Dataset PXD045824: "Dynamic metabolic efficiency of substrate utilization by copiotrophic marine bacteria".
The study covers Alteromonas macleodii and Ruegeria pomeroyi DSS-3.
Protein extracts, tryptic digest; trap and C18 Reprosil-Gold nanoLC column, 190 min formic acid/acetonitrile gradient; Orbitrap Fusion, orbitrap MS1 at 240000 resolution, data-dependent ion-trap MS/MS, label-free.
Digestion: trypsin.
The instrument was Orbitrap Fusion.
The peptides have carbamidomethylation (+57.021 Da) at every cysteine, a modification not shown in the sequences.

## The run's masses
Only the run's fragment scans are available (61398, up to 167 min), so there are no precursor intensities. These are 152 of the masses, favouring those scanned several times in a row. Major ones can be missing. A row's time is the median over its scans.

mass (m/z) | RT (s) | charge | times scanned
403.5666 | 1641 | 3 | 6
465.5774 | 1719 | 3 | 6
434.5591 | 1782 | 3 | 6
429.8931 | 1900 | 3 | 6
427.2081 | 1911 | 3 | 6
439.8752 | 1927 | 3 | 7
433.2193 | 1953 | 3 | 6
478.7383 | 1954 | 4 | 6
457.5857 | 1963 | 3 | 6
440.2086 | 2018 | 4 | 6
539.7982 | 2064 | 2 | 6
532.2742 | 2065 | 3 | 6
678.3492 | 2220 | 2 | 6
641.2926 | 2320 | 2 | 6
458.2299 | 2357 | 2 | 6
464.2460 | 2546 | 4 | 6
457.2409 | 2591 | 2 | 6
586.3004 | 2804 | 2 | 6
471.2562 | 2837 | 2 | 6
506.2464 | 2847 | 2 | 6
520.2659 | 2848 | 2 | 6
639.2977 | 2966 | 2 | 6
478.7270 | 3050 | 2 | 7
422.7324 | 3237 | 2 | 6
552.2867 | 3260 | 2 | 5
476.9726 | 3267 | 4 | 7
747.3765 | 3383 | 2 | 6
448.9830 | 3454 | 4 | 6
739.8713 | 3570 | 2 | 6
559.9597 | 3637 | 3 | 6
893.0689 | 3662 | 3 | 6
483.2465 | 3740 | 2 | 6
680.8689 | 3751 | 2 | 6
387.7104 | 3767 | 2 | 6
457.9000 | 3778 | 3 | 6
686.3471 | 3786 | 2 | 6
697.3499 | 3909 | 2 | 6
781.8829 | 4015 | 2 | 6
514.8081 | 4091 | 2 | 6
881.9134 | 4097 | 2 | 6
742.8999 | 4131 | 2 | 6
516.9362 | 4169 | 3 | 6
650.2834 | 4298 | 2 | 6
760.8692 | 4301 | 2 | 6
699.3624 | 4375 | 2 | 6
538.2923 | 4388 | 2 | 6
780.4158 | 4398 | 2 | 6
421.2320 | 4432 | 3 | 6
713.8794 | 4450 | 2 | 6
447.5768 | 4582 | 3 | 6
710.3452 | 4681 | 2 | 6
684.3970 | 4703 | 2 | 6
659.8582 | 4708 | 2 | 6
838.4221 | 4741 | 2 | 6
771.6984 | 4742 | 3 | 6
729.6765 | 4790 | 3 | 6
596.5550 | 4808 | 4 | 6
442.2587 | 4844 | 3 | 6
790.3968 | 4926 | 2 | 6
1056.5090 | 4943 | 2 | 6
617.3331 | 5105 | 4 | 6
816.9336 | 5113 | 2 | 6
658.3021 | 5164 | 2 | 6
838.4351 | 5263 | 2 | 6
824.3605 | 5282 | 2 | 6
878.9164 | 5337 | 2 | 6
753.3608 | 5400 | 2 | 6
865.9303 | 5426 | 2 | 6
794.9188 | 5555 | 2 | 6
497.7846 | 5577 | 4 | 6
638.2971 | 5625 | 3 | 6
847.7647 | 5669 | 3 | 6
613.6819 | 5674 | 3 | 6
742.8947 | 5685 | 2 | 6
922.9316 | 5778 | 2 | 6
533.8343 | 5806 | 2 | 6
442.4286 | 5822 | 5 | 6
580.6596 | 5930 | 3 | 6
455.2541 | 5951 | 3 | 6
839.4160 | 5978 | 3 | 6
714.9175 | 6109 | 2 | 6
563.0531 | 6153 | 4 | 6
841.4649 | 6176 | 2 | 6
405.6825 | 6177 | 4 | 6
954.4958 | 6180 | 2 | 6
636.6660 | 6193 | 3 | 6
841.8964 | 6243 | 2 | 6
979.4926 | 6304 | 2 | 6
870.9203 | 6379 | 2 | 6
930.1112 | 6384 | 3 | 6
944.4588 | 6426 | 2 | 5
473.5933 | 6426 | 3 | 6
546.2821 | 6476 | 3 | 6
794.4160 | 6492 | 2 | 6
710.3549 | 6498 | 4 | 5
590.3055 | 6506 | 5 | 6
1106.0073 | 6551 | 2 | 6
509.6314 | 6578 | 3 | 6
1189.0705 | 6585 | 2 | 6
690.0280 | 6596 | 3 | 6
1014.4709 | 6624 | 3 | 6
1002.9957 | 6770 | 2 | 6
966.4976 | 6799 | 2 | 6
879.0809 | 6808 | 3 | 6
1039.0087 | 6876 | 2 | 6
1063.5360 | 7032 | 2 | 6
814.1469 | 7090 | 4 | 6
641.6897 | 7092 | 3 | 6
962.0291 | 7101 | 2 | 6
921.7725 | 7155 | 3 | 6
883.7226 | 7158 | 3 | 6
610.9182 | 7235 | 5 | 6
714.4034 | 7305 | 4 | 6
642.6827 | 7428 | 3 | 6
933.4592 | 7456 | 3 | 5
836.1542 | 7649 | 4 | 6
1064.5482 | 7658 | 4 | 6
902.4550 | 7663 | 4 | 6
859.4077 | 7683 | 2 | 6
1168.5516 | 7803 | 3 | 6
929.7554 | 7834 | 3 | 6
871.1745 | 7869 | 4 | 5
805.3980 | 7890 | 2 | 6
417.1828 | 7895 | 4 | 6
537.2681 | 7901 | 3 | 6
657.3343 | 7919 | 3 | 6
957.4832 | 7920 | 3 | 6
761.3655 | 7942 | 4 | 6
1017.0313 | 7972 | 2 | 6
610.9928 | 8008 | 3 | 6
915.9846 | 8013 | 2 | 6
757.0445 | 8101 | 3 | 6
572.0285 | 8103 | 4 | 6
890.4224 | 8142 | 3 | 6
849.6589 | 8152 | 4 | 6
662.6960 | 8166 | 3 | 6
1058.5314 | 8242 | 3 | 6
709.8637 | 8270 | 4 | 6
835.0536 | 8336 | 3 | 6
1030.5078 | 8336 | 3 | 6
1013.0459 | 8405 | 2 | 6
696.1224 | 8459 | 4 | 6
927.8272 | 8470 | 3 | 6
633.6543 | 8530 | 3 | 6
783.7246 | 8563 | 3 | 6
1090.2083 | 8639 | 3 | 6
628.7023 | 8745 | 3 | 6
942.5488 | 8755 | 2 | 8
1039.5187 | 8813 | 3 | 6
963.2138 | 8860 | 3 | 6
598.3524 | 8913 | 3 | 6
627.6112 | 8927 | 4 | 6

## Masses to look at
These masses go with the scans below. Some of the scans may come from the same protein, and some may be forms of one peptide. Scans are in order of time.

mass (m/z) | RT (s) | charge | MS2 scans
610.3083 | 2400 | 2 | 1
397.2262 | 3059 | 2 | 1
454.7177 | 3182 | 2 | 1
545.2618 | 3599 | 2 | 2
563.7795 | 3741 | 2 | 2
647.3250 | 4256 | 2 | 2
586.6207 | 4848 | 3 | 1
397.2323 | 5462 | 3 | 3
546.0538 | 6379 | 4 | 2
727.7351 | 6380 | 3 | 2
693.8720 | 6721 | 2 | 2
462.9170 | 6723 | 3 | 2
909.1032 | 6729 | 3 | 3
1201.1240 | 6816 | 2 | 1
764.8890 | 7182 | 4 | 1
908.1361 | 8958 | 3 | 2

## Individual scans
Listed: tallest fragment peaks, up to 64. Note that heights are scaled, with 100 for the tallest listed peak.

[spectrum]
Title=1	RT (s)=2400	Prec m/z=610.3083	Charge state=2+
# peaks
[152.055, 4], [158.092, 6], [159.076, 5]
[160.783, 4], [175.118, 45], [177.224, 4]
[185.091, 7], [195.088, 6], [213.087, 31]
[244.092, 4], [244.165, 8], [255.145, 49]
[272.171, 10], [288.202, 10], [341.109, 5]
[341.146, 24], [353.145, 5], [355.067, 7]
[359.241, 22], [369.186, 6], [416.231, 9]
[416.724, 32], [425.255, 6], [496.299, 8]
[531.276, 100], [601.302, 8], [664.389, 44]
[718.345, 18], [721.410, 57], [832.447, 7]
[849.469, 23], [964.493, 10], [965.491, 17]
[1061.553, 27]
Proposed peptide: GTPDQGPAHALR
Confidence: 90%
Other possibilities: none
Source protein: Uroporphyrinogen decarboxylase (hemE, Q5LMB5)
What each peak is: y1-17 = 158.092 | b2 = 159.076 | y1 = 175.118 | internal PD-28 = 185.091 | internal PD = 213.087 | internal DQ = 244.092 | y2 = 288.202 | internal PDQ = 341.146 | b4-18 = 353.145 | y3 = 359.241 | y8-17^2 = 416.724 | y4 = 496.299 | y10^2 = 531.276 | precursor-18^2 = 601.302 | y6 = 664.389 | y7 = 721.410 | y8-17 = 832.447 | y8 = 849.469 | y9 = 964.493 | y10 = 1061.553

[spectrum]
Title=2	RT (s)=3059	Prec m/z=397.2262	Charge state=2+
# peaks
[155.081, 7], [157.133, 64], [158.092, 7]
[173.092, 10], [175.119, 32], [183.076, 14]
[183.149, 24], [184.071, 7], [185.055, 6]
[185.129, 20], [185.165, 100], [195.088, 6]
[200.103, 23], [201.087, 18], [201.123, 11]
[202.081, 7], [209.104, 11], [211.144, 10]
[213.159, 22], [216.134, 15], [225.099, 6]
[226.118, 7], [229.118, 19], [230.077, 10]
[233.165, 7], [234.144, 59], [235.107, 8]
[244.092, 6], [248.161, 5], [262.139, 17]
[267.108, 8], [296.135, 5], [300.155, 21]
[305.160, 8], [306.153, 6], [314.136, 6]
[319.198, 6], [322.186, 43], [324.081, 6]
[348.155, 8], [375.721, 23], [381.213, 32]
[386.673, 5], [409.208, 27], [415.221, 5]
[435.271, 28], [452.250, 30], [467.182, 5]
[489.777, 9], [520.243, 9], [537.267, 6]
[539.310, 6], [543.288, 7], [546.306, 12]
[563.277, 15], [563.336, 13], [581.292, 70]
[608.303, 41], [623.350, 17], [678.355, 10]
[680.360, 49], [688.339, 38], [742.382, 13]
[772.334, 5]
Proposed peptide: IVEAFSK
Confidence: 99%
Other possibilities: none
Source protein: Uroporphyrinogen decarboxylase (hemE, Q5LMB5)
What each peak is: a2 = 185.165 | b2 = 213.159 | y2-18 = 216.134 | y2 = 234.144 | internal VEA = 300.155 | internal EAF = 348.155 | y3 = 381.213 | y4 = 452.250 | y5-18 = 563.277 | y5 = 581.292 | y6 = 680.360

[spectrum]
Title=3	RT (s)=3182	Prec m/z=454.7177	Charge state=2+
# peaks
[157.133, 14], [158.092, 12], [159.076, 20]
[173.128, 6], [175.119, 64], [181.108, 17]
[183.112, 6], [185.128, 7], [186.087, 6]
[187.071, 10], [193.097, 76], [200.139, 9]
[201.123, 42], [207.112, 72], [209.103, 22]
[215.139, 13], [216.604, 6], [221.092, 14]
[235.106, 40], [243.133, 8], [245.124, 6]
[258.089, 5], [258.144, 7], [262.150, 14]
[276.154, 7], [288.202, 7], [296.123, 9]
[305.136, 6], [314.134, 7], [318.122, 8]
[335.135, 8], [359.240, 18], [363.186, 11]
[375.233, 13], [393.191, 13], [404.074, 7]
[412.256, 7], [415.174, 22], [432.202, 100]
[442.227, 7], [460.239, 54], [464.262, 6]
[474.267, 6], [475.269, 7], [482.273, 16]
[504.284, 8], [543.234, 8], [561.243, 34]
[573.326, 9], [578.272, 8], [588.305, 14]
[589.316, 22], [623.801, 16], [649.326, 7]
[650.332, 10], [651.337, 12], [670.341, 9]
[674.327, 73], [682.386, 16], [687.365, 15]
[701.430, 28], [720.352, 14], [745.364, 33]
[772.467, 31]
Proposed peptide: YALEPCR
Confidence: 99%
Other possibilities: none
Source protein: Uroporphyrinogen decarboxylase (hemE, Q5LMB5)
What each peak is: y1-17 = 158.092 | y1 = 175.119 | a2 = 207.112 | b2 = 235.106 | y2-17 = 318.122 | y3-17 = 415.174 | y3 = 432.202 | y4-18 = 543.234 | y4 = 561.243 | y5 = 674.327 | y6 = 745.364

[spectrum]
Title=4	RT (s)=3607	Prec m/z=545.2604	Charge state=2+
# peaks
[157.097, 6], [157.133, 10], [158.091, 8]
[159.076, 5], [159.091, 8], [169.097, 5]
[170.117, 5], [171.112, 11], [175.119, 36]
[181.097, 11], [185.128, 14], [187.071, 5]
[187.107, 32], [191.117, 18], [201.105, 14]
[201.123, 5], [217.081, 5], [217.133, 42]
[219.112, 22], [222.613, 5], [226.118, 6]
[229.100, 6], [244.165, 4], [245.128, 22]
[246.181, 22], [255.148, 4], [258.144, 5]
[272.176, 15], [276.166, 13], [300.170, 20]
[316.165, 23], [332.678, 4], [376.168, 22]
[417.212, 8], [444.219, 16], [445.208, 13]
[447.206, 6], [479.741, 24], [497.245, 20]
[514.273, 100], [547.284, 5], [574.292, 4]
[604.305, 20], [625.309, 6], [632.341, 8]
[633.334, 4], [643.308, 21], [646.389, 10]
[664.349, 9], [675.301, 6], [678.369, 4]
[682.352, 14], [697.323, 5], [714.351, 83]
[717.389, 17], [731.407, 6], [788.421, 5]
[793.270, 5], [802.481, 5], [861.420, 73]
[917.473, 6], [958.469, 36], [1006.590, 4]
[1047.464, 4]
Proposed peptide: MPFAEPQNR
Confidence: 99%
Other possibilities: none
Source protein: Aminotransferase, classes I and II (SPO3027, Q5LP25)
What each peak is: y1-17 = 158.091 | y1 = 175.119 | internal FA-28 = 191.117 | a2 = 201.105 | internal PF-28 = 217.133 | internal FA = 219.112 | internal PQ = 226.118 | b2 = 229.100 | internal PF = 245.128 | internal PFA = 316.165 | b3 = 376.168 | internal PFAE = 445.208 | b4 = 447.206 | y8^2 = 479.741 | y4-17 = 497.245 | y4 = 514.273 | y5-18 = 625.309 | y5 = 643.308 | y6-17 = 697.323 | y6 = 714.351 | y7 = 861.420 | y8 = 958.469

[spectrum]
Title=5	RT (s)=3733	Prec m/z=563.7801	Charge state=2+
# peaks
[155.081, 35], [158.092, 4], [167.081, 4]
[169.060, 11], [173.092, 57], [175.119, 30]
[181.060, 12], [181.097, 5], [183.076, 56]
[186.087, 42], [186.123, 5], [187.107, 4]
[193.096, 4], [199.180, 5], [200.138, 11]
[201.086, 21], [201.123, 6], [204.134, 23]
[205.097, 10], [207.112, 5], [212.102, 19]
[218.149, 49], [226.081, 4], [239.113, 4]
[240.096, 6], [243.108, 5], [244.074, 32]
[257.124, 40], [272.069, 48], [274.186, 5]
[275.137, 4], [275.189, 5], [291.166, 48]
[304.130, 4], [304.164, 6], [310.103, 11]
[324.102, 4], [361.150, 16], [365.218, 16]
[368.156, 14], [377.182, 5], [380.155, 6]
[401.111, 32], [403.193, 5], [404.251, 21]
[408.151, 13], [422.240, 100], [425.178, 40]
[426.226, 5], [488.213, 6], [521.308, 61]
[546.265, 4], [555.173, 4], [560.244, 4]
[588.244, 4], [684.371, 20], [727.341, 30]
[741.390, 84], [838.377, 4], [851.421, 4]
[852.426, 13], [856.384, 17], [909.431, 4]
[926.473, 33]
Proposed peptide: EAGQGYVGFAK
Confidence: 99%
Other possibilities: none
Source protein: Uroporphyrinogen decarboxylase (hemE, Q5LMB5)
What each peak is: internal GQ-28 = 158.092 | a2 = 173.092 | b2-18 = 183.076 | internal GQ = 186.087 | y2-18 = 200.138 | b2 = 201.086 | y2-17 = 201.123 | internal GF = 205.097 | y2 = 218.149 | b3-18 = 240.096 | internal GQG = 243.108 | internal AGQ = 257.124 | internal VGF = 304.164 | y3 = 365.218 | b4-18 = 368.156 | internal GYVG = 377.182 | y4 = 422.240 | b5-18 = 425.178 | y5 = 521.308 | b6-18 = 588.244 | y6 = 684.371 | y7 = 741.390 | y8-17 = 852.426 | y9 = 926.473

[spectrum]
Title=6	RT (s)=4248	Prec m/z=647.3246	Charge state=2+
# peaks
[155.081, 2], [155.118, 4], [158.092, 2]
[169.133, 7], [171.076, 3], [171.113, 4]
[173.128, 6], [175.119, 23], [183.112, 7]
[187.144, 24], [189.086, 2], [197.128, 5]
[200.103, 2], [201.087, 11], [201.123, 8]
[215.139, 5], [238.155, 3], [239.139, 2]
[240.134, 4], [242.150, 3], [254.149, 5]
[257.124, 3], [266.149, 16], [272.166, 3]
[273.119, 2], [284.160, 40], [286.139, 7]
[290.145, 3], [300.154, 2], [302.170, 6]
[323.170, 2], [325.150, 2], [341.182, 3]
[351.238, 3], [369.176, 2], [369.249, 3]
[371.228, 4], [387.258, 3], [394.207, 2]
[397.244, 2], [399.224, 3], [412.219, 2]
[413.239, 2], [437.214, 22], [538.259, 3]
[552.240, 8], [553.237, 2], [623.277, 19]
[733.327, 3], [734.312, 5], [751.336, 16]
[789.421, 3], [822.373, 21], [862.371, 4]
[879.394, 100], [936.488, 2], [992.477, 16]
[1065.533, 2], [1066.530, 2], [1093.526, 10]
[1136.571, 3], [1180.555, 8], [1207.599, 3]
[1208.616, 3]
Proposed peptide: LSTIGAQADFDR
Confidence: 99%
Other possibilities: none
Source protein: Uroporphyrinogen decarboxylase (hemE, Q5LMB5)
What each peak is: y1-17 = 158.092 | internal ST-18 = 171.076 | internal IG = 171.113 | a2 = 173.128 | y1 = 175.119 | b2-18 = 183.112 | internal TI-28 = 187.144 | internal ST = 189.086 | internal TI-18 = 197.128 | internal AQ = 200.103 | b2 = 201.123 | internal TI = 215.139 | internal IGA = 242.150 | internal GAQ = 257.124 | y2-17 = 273.119 | b3-18 = 284.160 | y2 = 290.145 | b3 = 302.170 | b4-18 = 397.244 | y3 = 437.214 | y10-18^2 = 538.259 | y4 = 552.240 | y5 = 623.277 | y6-18 = 733.327 | y6-17 = 734.312 | y6 = 751.336 | y7 = 822.373 | y8-17 = 862.371 | y8 = 879.394 | y9 = 992.477 | y10 = 1093.526 | y11 = 1180.555

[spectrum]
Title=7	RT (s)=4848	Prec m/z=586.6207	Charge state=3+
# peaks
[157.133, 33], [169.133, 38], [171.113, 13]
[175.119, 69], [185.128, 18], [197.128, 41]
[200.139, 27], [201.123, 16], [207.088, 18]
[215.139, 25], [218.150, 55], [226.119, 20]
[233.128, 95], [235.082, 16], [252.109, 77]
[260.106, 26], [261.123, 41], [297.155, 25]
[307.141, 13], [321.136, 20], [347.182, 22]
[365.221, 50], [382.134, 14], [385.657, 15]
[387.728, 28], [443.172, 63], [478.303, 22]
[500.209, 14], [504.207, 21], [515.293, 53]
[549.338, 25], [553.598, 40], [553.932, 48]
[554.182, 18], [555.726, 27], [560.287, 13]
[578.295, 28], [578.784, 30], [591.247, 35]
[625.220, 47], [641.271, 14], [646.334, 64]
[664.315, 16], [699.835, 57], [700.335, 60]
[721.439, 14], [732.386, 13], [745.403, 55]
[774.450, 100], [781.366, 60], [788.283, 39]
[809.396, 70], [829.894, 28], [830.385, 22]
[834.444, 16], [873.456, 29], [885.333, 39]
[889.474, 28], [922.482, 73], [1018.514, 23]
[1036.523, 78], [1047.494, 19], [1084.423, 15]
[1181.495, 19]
Proposed peptide: VPYAGDHEDPQALFAK
Confidence: 99%
Other possibilities: none
Source protein: Aminotransferase, classes I and II (SPO3027, Q5LP25)
What each peak is: a2 = 169.133 | b2 = 197.128 | y2-18 = 200.139 | y2-17 = 201.123 | y2 = 218.150 | internal PQA = 297.155 | y3 = 365.221 | internal DHE = 382.134 | y7^2 = 387.728 | y4 = 478.303 | internal PYAGD = 504.207 | y5 = 549.338 | y15^3 = 553.598 | y15^3 isotope = 553.932 | y10^2 = 578.295 | internal PYAGDH = 641.271 | y12^2 = 664.315 | y13^2 = 699.835 | y13^2 isotope = 700.335 | y7 = 774.450 | y14^2 = 781.366 | y15^2 = 829.894 | y8 = 889.474 | y9 = 1018.514

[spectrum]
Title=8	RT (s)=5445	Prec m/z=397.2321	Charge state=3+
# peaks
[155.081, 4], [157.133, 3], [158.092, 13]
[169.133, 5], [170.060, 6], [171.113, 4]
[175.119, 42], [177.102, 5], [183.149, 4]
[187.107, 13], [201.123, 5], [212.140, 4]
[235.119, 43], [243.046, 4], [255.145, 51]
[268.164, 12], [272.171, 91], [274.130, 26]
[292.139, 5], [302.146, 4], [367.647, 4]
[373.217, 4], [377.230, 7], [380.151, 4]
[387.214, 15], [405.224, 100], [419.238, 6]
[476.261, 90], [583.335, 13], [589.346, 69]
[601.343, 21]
Proposed peptide: HPGIPVIGFPR
Confidence: 99%
Other possibilities: none
Source protein: Uroporphyrinogen decarboxylase (hemE, Q5LMB5)
What each peak is: internal PG = 155.081 | y1-17 = 158.092 | internal GI = 171.113 | y1 = 175.119 | b2 = 235.119 | y2-17 = 255.145 | internal PGI = 268.164 | y2 = 272.171 | b3-18 = 274.130 | b3 = 292.139 | b8-18^2 = 377.230 | b4-18 = 387.214 | b4 = 405.224 | y3 = 419.238 | y4 = 476.261 | b6-18 = 583.335 | y5 = 589.346 | b6 = 601.343

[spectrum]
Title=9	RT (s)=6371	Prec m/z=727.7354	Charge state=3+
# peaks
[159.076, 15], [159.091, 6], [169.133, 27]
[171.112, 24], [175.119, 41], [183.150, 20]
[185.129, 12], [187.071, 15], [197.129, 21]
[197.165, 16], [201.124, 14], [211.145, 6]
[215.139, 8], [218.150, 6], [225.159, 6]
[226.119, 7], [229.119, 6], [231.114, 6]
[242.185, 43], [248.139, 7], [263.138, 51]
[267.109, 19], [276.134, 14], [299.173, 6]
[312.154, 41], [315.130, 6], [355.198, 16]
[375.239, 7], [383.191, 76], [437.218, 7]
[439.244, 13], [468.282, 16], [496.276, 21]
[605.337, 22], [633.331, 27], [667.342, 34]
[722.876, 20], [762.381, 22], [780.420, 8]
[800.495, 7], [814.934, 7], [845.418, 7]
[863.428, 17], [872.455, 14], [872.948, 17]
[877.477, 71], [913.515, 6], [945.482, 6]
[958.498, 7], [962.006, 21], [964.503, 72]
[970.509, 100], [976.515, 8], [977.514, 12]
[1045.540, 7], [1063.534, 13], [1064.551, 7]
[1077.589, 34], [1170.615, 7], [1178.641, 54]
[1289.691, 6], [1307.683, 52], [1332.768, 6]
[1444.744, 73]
Proposed peptide: LKPVDAIHETLSPIYETVR
Confidence: 99%
Other possibilities: none
Source protein: Uroporphyrinogen decarboxylase (hemE, Q5LMB5)
What each peak is: internal DA-28 = 159.076 | internal PV-28 = 169.133 | y1 = 175.119 | internal AI = 185.129 | internal DA = 187.071 | internal PV = 197.129 | internal LS = 201.124 | b4-17^2 = 211.145 | internal TL = 215.139 | b2-17 = 225.159 | b2 = 242.185 | internal HE = 267.109 | internal PVD = 312.154 | y3 = 375.239 | internal PVDA = 383.191 | y7^2 = 439.244 | internal PVDAI = 496.276 | internal PVDAIH = 633.331 | y5 = 667.342 | y12^2 = 722.876 | y6 = 780.420 | y14^2 = 814.934 | y15^2 = 872.455 | y7 = 877.477 | y17-17^2 = 962.006 | y8 = 964.503 | y17^2 = 970.509 | y9 = 1077.589 | y10 = 1178.641 | y11-18 = 1289.691 | y11 = 1307.683 | y12 = 1444.744

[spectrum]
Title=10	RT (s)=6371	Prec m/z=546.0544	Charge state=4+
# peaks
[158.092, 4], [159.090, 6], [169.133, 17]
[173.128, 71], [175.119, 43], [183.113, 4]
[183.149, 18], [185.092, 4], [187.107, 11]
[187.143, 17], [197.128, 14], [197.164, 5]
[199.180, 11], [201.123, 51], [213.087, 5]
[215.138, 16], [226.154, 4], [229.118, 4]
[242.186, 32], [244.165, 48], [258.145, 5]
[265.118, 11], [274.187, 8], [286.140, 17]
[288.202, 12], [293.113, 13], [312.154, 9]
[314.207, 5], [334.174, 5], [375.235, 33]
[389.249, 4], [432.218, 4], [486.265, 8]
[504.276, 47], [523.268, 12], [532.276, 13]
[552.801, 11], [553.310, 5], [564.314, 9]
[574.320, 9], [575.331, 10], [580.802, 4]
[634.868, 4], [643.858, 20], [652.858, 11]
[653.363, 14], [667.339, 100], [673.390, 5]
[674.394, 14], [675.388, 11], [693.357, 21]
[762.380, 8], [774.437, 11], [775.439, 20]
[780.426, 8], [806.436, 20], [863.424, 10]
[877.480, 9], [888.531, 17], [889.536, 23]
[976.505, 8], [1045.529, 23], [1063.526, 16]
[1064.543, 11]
Same neutral mass as scan 9, at another charge and at about the same time. Shared peaks include scan 9's b2, y1, y3, y5, y6 and y7.
Proposed peptide: LKPVDAIHETLSPIYETVR
Confidence: 99%
Other possibilities: none
Source protein: Uroporphyrinogen decarboxylase (hemE, Q5LMB5)
What each peak is: y1-17 = 158.092 | y1 = 175.119 | b2 = 242.186 | y2 = 274.187 | internal VDA = 286.140 | internal PVD = 312.154 | y5^2 = 334.174 | y3 = 375.235 | y4-18 = 486.265 | y4 = 504.276 | b10^2 = 552.801 | b12-18^2 = 643.858 | b12^2 = 652.858 | b12^2 isotope = 653.363 | y5 = 667.339 | y6 = 780.426 | y7 = 877.480

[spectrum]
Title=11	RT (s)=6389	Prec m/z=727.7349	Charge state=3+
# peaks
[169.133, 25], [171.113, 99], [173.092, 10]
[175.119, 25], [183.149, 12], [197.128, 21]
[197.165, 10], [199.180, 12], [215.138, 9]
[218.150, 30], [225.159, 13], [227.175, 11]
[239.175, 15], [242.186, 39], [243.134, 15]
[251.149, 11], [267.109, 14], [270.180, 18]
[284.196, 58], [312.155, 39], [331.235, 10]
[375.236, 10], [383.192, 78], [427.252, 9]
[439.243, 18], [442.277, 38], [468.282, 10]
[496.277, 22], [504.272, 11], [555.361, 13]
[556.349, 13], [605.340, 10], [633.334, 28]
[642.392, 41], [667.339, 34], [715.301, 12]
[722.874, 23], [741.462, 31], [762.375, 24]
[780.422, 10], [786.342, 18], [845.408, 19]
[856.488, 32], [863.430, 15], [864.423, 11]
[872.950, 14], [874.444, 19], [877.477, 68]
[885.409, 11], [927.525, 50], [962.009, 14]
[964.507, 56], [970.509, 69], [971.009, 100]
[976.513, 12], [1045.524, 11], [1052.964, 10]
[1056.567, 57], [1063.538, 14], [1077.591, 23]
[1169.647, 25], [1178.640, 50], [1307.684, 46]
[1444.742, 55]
The same precursor as scan 9 and at about the same time. The peaks in common include scan 9's y7^2, y8, y9, y10, y11, y12, y12^2 and y17^2.
Proposed peptide: LKPVDAIHETLSPIYETVR
Confidence: 99%
Other possibilities: none
Source protein: Uroporphyrinogen decarboxylase (hemE, Q5LMB5)
What each peak is: y1 = 175.119 | b2-17 = 225.159 | b2 = 242.186 | internal PVD = 312.155 | y3 = 375.236 | internal PVDA = 383.192 | y7^2 = 439.243 | internal PVDAI = 496.277 | y4 = 504.272 | internal PVDAIH = 633.334 | y5 = 667.339 | y12^2 = 722.874 | y6 = 780.422 | y7 = 877.477 | y8 = 964.507 | y17^2 = 970.509 | y17^2 isotope = 971.009 | y9 = 1077.591 | y10 = 1178.640 | y11 = 1307.684 | y12 = 1444.742

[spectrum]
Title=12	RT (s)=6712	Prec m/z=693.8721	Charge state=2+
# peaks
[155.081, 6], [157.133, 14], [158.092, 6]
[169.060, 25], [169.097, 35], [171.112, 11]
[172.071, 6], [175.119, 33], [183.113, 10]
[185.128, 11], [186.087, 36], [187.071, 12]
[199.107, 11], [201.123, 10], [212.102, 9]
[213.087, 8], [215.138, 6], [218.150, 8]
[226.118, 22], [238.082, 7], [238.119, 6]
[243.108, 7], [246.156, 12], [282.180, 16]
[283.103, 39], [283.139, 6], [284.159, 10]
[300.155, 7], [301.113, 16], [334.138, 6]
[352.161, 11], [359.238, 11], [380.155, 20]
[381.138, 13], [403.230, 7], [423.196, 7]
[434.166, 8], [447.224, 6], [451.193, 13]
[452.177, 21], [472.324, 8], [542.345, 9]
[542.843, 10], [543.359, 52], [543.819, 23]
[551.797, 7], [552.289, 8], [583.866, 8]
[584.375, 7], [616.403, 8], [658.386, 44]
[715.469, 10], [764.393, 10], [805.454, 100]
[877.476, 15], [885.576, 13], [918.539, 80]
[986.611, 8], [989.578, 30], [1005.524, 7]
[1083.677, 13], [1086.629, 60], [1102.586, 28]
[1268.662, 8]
Proposed peptide: EGNPALFDALIAR
Confidence: 99%
Other possibilities: none
Source protein: Uroporphyrinogen decarboxylase (hemE, Q5LMB5)
What each peak is: internal AL-28 = 157.133 | y1-17 = 158.092 | b2-18 = 169.060 | internal PA = 169.097 | internal GN = 172.071 | y1 = 175.119 | internal AL = 185.128 | b2 = 187.071 | internal NP = 212.102 | y2 = 246.156 | internal PAL = 282.180 | b3-18 = 283.103 | internal NPA = 283.139 | internal DAL = 300.155 | b3 = 301.113 | internal FDA = 334.138 | y3 = 359.238 | b4-18 = 380.155 | b4-17 = 381.138 | y7^2 = 403.230 | internal ALFD = 447.224 | b5-18 = 451.193 | b5-17 = 452.177 | y4 = 472.324 | y5 = 543.359 | y10^2 = 543.819 | y6 = 658.386 | y7 = 805.454 | y8 = 918.539 | y9 = 989.578 | y10 = 1086.629

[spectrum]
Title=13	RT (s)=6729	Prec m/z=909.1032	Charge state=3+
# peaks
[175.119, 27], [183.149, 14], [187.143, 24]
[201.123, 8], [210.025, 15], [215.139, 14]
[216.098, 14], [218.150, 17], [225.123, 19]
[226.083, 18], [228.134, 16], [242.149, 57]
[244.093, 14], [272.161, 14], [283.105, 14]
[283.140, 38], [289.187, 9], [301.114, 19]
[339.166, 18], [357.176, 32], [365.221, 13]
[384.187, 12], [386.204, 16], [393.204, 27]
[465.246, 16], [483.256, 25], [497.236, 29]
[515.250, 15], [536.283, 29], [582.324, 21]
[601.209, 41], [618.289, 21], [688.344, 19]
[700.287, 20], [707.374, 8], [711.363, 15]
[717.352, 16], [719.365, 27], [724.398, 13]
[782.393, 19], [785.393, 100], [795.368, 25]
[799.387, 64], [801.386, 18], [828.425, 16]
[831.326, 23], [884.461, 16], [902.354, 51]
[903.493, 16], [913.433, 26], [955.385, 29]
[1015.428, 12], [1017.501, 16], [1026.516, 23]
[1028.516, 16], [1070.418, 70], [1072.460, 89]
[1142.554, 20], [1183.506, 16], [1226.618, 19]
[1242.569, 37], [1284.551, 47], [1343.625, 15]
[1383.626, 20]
Proposed peptide: ENGLTPLPSATNFVTIDCGSDGNFAK
Confidence: 90%
Other possibilities: none
Source protein: Aminotransferase, classes I and II (SPO3027, Q5LP25)
What each peak is: y2-17 = 201.123 | a2 = 216.098 | y2 = 218.150 | b2-18 = 226.083 | b2 = 244.093 | b3-18 = 283.105 | b3 = 301.114 | internal PSAT = 357.176 | y3 = 365.221 | internal NGLT = 386.204 | b5-18 = 497.236 | b5 = 515.250 | y5 = 536.283 | internal PSATNF = 618.289 | b7-18 = 707.374 | y8 = 795.368 | y9 = 955.385 | y10 = 1070.418 | y11 = 1183.506 | y12 = 1284.551 | y13 = 1383.626
Further peaks fit a co-eluting peptide: IGTMWSIINPPGCVNR (2+, m/z 907.95): y1 = 175.119 | b3 = 272.161 | y7 = 799.387 | y8 = 913.433 | y9 = 1026.516

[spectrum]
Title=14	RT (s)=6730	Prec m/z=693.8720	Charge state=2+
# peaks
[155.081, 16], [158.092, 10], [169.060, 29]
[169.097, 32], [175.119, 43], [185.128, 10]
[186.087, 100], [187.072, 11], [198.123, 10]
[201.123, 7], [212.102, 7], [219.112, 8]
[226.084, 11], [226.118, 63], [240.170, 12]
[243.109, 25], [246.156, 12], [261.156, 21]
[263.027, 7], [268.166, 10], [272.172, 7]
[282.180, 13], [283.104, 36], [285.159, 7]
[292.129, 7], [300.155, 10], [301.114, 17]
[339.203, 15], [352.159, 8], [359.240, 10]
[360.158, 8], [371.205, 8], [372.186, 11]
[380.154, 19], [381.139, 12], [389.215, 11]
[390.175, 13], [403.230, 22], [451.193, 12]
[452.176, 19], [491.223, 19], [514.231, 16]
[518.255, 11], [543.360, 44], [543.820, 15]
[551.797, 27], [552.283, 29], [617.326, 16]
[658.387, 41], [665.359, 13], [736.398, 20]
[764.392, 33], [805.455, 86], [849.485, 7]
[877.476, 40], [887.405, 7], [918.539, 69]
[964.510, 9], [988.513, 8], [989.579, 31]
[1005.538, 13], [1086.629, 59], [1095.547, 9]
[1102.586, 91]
The same precursor as scan 12 and at about the same time. The peaks in common include scan 12's y5, y6, y7, y7^2, y8, y9, y10 and y10^2.
Proposed peptide: EGNPALFDALIAR
Confidence: 99%
Other possibilities: none
Source protein: Uroporphyrinogen decarboxylase (hemE, Q5LMB5)
What each peak is: y1-17 = 158.092 | b2-18 = 169.060 | internal PA = 169.097 | y1 = 175.119 | internal AL = 185.128 | b2 = 187.072 | internal NP = 212.102 | y2 = 246.156 | internal PAL = 282.180 | b3-18 = 283.104 | internal DAL = 300.155 | b3 = 301.114 | y3 = 359.240 | b4-18 = 380.154 | b4-17 = 381.139 | y7^2 = 403.230 | b5-18 = 451.193 | b5-17 = 452.176 | y5 = 543.360 | y10^2 = 543.820 | y6 = 658.387 | y7 = 805.455 | y8 = 918.539 | y9 = 989.579 | y10 = 1086.629
Further peaks fit a co-eluting peptide: NQFTPQPGIMDIALYQGGK (3+, m/z 693.35): b2 = 243.109 | y3 = 261.156 | y4 = 389.215 | b3 = 390.175 | b4 = 491.223 | y6 = 665.359 | y7 = 736.398 | y8 = 849.485 | y9 = 964.510 | y10 = 1095.547

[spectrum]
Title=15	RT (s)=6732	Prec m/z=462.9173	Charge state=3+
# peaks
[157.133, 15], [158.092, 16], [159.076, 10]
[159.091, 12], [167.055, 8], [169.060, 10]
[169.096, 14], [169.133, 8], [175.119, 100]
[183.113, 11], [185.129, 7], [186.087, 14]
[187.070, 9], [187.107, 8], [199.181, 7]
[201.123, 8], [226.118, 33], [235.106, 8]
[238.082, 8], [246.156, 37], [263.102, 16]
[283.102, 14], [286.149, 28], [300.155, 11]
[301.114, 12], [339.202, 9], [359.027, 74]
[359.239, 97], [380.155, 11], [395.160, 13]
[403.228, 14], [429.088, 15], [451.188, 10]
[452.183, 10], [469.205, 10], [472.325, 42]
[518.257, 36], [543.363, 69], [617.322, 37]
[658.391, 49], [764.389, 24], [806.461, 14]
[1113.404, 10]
Same neutral mass as scan 12, in a different charge state and at about the same time. The peaks in common include that scan's b3, y1, y2, y3, y4, y5, y6 and y7^2.
Proposed peptide: EGNPALFDALIAR
Confidence: 99%
Other possibilities: none
Source protein: Uroporphyrinogen decarboxylase (hemE, Q5LMB5)
What each peak is: internal AL-28 = 157.133 | y1-17 = 158.092 | a2 = 159.076 | b2-18 = 169.060 | internal PA = 169.096 | y1 = 175.119 | internal AL = 185.129 | b2 = 187.070 | internal FD-28 = 235.106 | y2 = 246.156 | internal FD = 263.102 | b3-18 = 283.102 | internal DAL = 300.155 | b3 = 301.114 | y3 = 359.239 | b4-18 = 380.155 | y7^2 = 403.228 | b5-18 = 451.188 | b5-17 = 452.183 | b5 = 469.205 | y4 = 472.325 | y5 = 543.363 | y6 = 658.391

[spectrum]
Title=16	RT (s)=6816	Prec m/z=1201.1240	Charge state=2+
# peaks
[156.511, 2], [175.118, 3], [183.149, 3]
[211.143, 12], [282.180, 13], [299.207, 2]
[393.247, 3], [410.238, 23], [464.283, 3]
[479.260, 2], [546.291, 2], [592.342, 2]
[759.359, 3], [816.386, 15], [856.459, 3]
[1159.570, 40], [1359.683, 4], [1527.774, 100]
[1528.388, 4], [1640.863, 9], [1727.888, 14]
Proposed peptide: YTPLAQSLPATVPFVGPETQER
Confidence: 90%
Other possibilities: none
Source protein: Aminotransferase, classes I and II (SPO3027, Q5LP25)
What each peak is: y1 = 175.118 | internal PL-28 = 183.149 | internal PL = 211.143 | internal PLA = 282.180 | internal PLAQ = 410.238 | b5 = 546.291 | y6 = 759.359 | y7 = 816.386 | b8-18 = 856.459 | y10 = 1159.570 | y12 = 1359.683 | y14 = 1527.774 | y15 = 1640.863 | y16 = 1727.888

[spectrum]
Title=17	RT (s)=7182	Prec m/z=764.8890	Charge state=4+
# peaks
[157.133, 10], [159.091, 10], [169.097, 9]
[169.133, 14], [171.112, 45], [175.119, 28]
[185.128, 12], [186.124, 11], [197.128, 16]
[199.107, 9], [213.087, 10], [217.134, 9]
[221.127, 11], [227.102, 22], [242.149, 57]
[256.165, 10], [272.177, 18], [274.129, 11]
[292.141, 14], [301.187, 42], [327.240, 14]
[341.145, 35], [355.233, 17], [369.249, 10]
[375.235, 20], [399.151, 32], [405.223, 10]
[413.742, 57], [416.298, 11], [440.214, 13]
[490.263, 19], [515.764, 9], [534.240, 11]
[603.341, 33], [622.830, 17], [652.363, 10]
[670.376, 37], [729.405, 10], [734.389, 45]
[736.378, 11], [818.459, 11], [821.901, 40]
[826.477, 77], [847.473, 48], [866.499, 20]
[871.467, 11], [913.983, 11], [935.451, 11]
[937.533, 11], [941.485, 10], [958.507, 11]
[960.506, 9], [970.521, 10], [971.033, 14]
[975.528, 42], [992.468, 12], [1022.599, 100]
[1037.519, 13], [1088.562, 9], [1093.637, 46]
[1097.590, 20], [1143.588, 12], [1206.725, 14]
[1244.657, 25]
Proposed peptide: GPHIFNLGHGITPDADPENVQLMIDTVR
Confidence: 90%
Other possibilities: none
Source protein: Uroporphyrinogen decarboxylase (hemE, Q5LMB5)
What each peak is: y1 = 175.119 | b3-18 = 274.129 | b3 = 292.141 | internal PEN = 341.145 | y3 = 375.235 | internal PDAD = 399.151 | b4 = 405.223 | internal PENV = 440.214 | y4 = 490.263 | b10^2 = 515.764 | y5 = 603.341 | b12^2 = 622.830 | y6 = 734.389 | b16^2 = 821.901 | y7 = 847.473 | y8-17 = 958.507 | y8 = 975.528 | b12 = 1244.657
Further peaks fit a co-eluting peptide: VAALLSGDVDFIAPVPPTDLKR (3+, m/z 765.43): b2 = 171.112 | b3 = 242.149 | b4 = 355.233 | y3 = 416.298 | y7 = 826.477 | y9 = 1022.599 | b11 = 1088.562 | y10 = 1093.637 | y11 = 1206.725

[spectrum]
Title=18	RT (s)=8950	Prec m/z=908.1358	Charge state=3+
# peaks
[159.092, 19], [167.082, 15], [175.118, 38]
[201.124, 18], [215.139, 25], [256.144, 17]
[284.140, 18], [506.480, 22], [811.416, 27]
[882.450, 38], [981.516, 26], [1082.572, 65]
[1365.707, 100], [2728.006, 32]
Proposed peptide: ELPSETALIGFAGAPWTVATYMIAGR
Confidence: 60%
Other possibilities: none
Source protein: Uroporphyrinogen decarboxylase (hemE, Q5LMB5), if the peptide is right
What each peak is: imm(W) = 159.092 | y1 = 175.118 | internal TV = 201.124 | a2 = 215.139 | internal PW-28 = 256.144 | internal PW = 284.140 | y7 = 811.416 | y8 = 882.450 | y9 = 981.516 | y10 = 1082.572 | y12 = 1365.707

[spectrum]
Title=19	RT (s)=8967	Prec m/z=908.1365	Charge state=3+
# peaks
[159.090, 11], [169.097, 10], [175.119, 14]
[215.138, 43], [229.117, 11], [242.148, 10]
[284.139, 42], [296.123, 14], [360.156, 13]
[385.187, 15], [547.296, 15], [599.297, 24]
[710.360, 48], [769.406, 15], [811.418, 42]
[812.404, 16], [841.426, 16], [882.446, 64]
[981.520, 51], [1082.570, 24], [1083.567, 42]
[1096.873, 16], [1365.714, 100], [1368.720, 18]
Proposed peptide: ELPSETALIGFAGAPWTVATYMIAGR
Confidence: 90%
Other possibilities: none
Source protein: Uroporphyrinogen decarboxylase (hemE, Q5LMB5)
What each peak is: imm(W) = 159.090 | internal AP = 169.097 | y1 = 175.119 | a2 = 215.138 | internal IAG = 242.148 | internal PW = 284.139 | internal PWT = 385.187 | y5 = 547.296 | y6 = 710.360 | y7 = 811.418 | b8 = 841.426 | y8 = 882.446 | y9 = 981.520 | y10 = 1082.570 | y12 = 1365.714

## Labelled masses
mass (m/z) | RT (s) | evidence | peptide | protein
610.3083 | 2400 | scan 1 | GTPDQGPAHALR | hemE
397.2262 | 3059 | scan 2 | IVEAFSK | hemE
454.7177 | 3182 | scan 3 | YALEPCR | hemE
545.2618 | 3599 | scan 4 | MPFAEPQNR | Aminotransferase, classes I and II (Q5LP25)
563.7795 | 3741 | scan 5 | EAGQGYVGFAK | hemE
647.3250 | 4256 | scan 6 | LSTIGAQADFDR | hemE
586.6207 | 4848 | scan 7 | VPYAGDHEDPQALFAK | Aminotransferase, classes I and II (Q5LP25)
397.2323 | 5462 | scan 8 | HPGIPVIGFPR | hemE
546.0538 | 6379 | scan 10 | LKPVDAIHETLSPIYETVR | hemE
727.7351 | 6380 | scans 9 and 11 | LKPVDAIHETLSPIYETVR | hemE
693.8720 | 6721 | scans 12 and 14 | EGNPALFDALIAR | hemE
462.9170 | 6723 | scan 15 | EGNPALFDALIAR | hemE
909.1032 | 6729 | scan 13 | ENGLTPLPSATNFVTIDCGSDGNFAK | Aminotransferase, classes I and II (Q5LP25)
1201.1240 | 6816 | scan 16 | YTPLAQSLPATVPFVGPETQER | Aminotransferase, classes I and II (Q5LP25)
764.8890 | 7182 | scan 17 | GPHIFNLGHGITPDADPENVQLMIDTVR | hemE
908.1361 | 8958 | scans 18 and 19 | ELPSETALIGFAGAPWTVATYMIAGR | hemE

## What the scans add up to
- Scans 1, 2, 3, 5, 6, 8, 9, 10, 11, 12, 14, 15, 17 and 19: 10 peptides of Uroporphyrinogen decarboxylase (hemE, Q5LMB5). These scans cover residues 97-127, 132-182, 220-226, 236-257 and 308-342 of its 344 residues. Scan 18 may belong here too.
- Scans 4, 7, 13 and 16: 4 peptides of Aminotransferase, classes I and II (SPO3027, Q5LP25). These scans cover residues 18-39, 147-162, 304-329 and 344-352 of its 380 residues.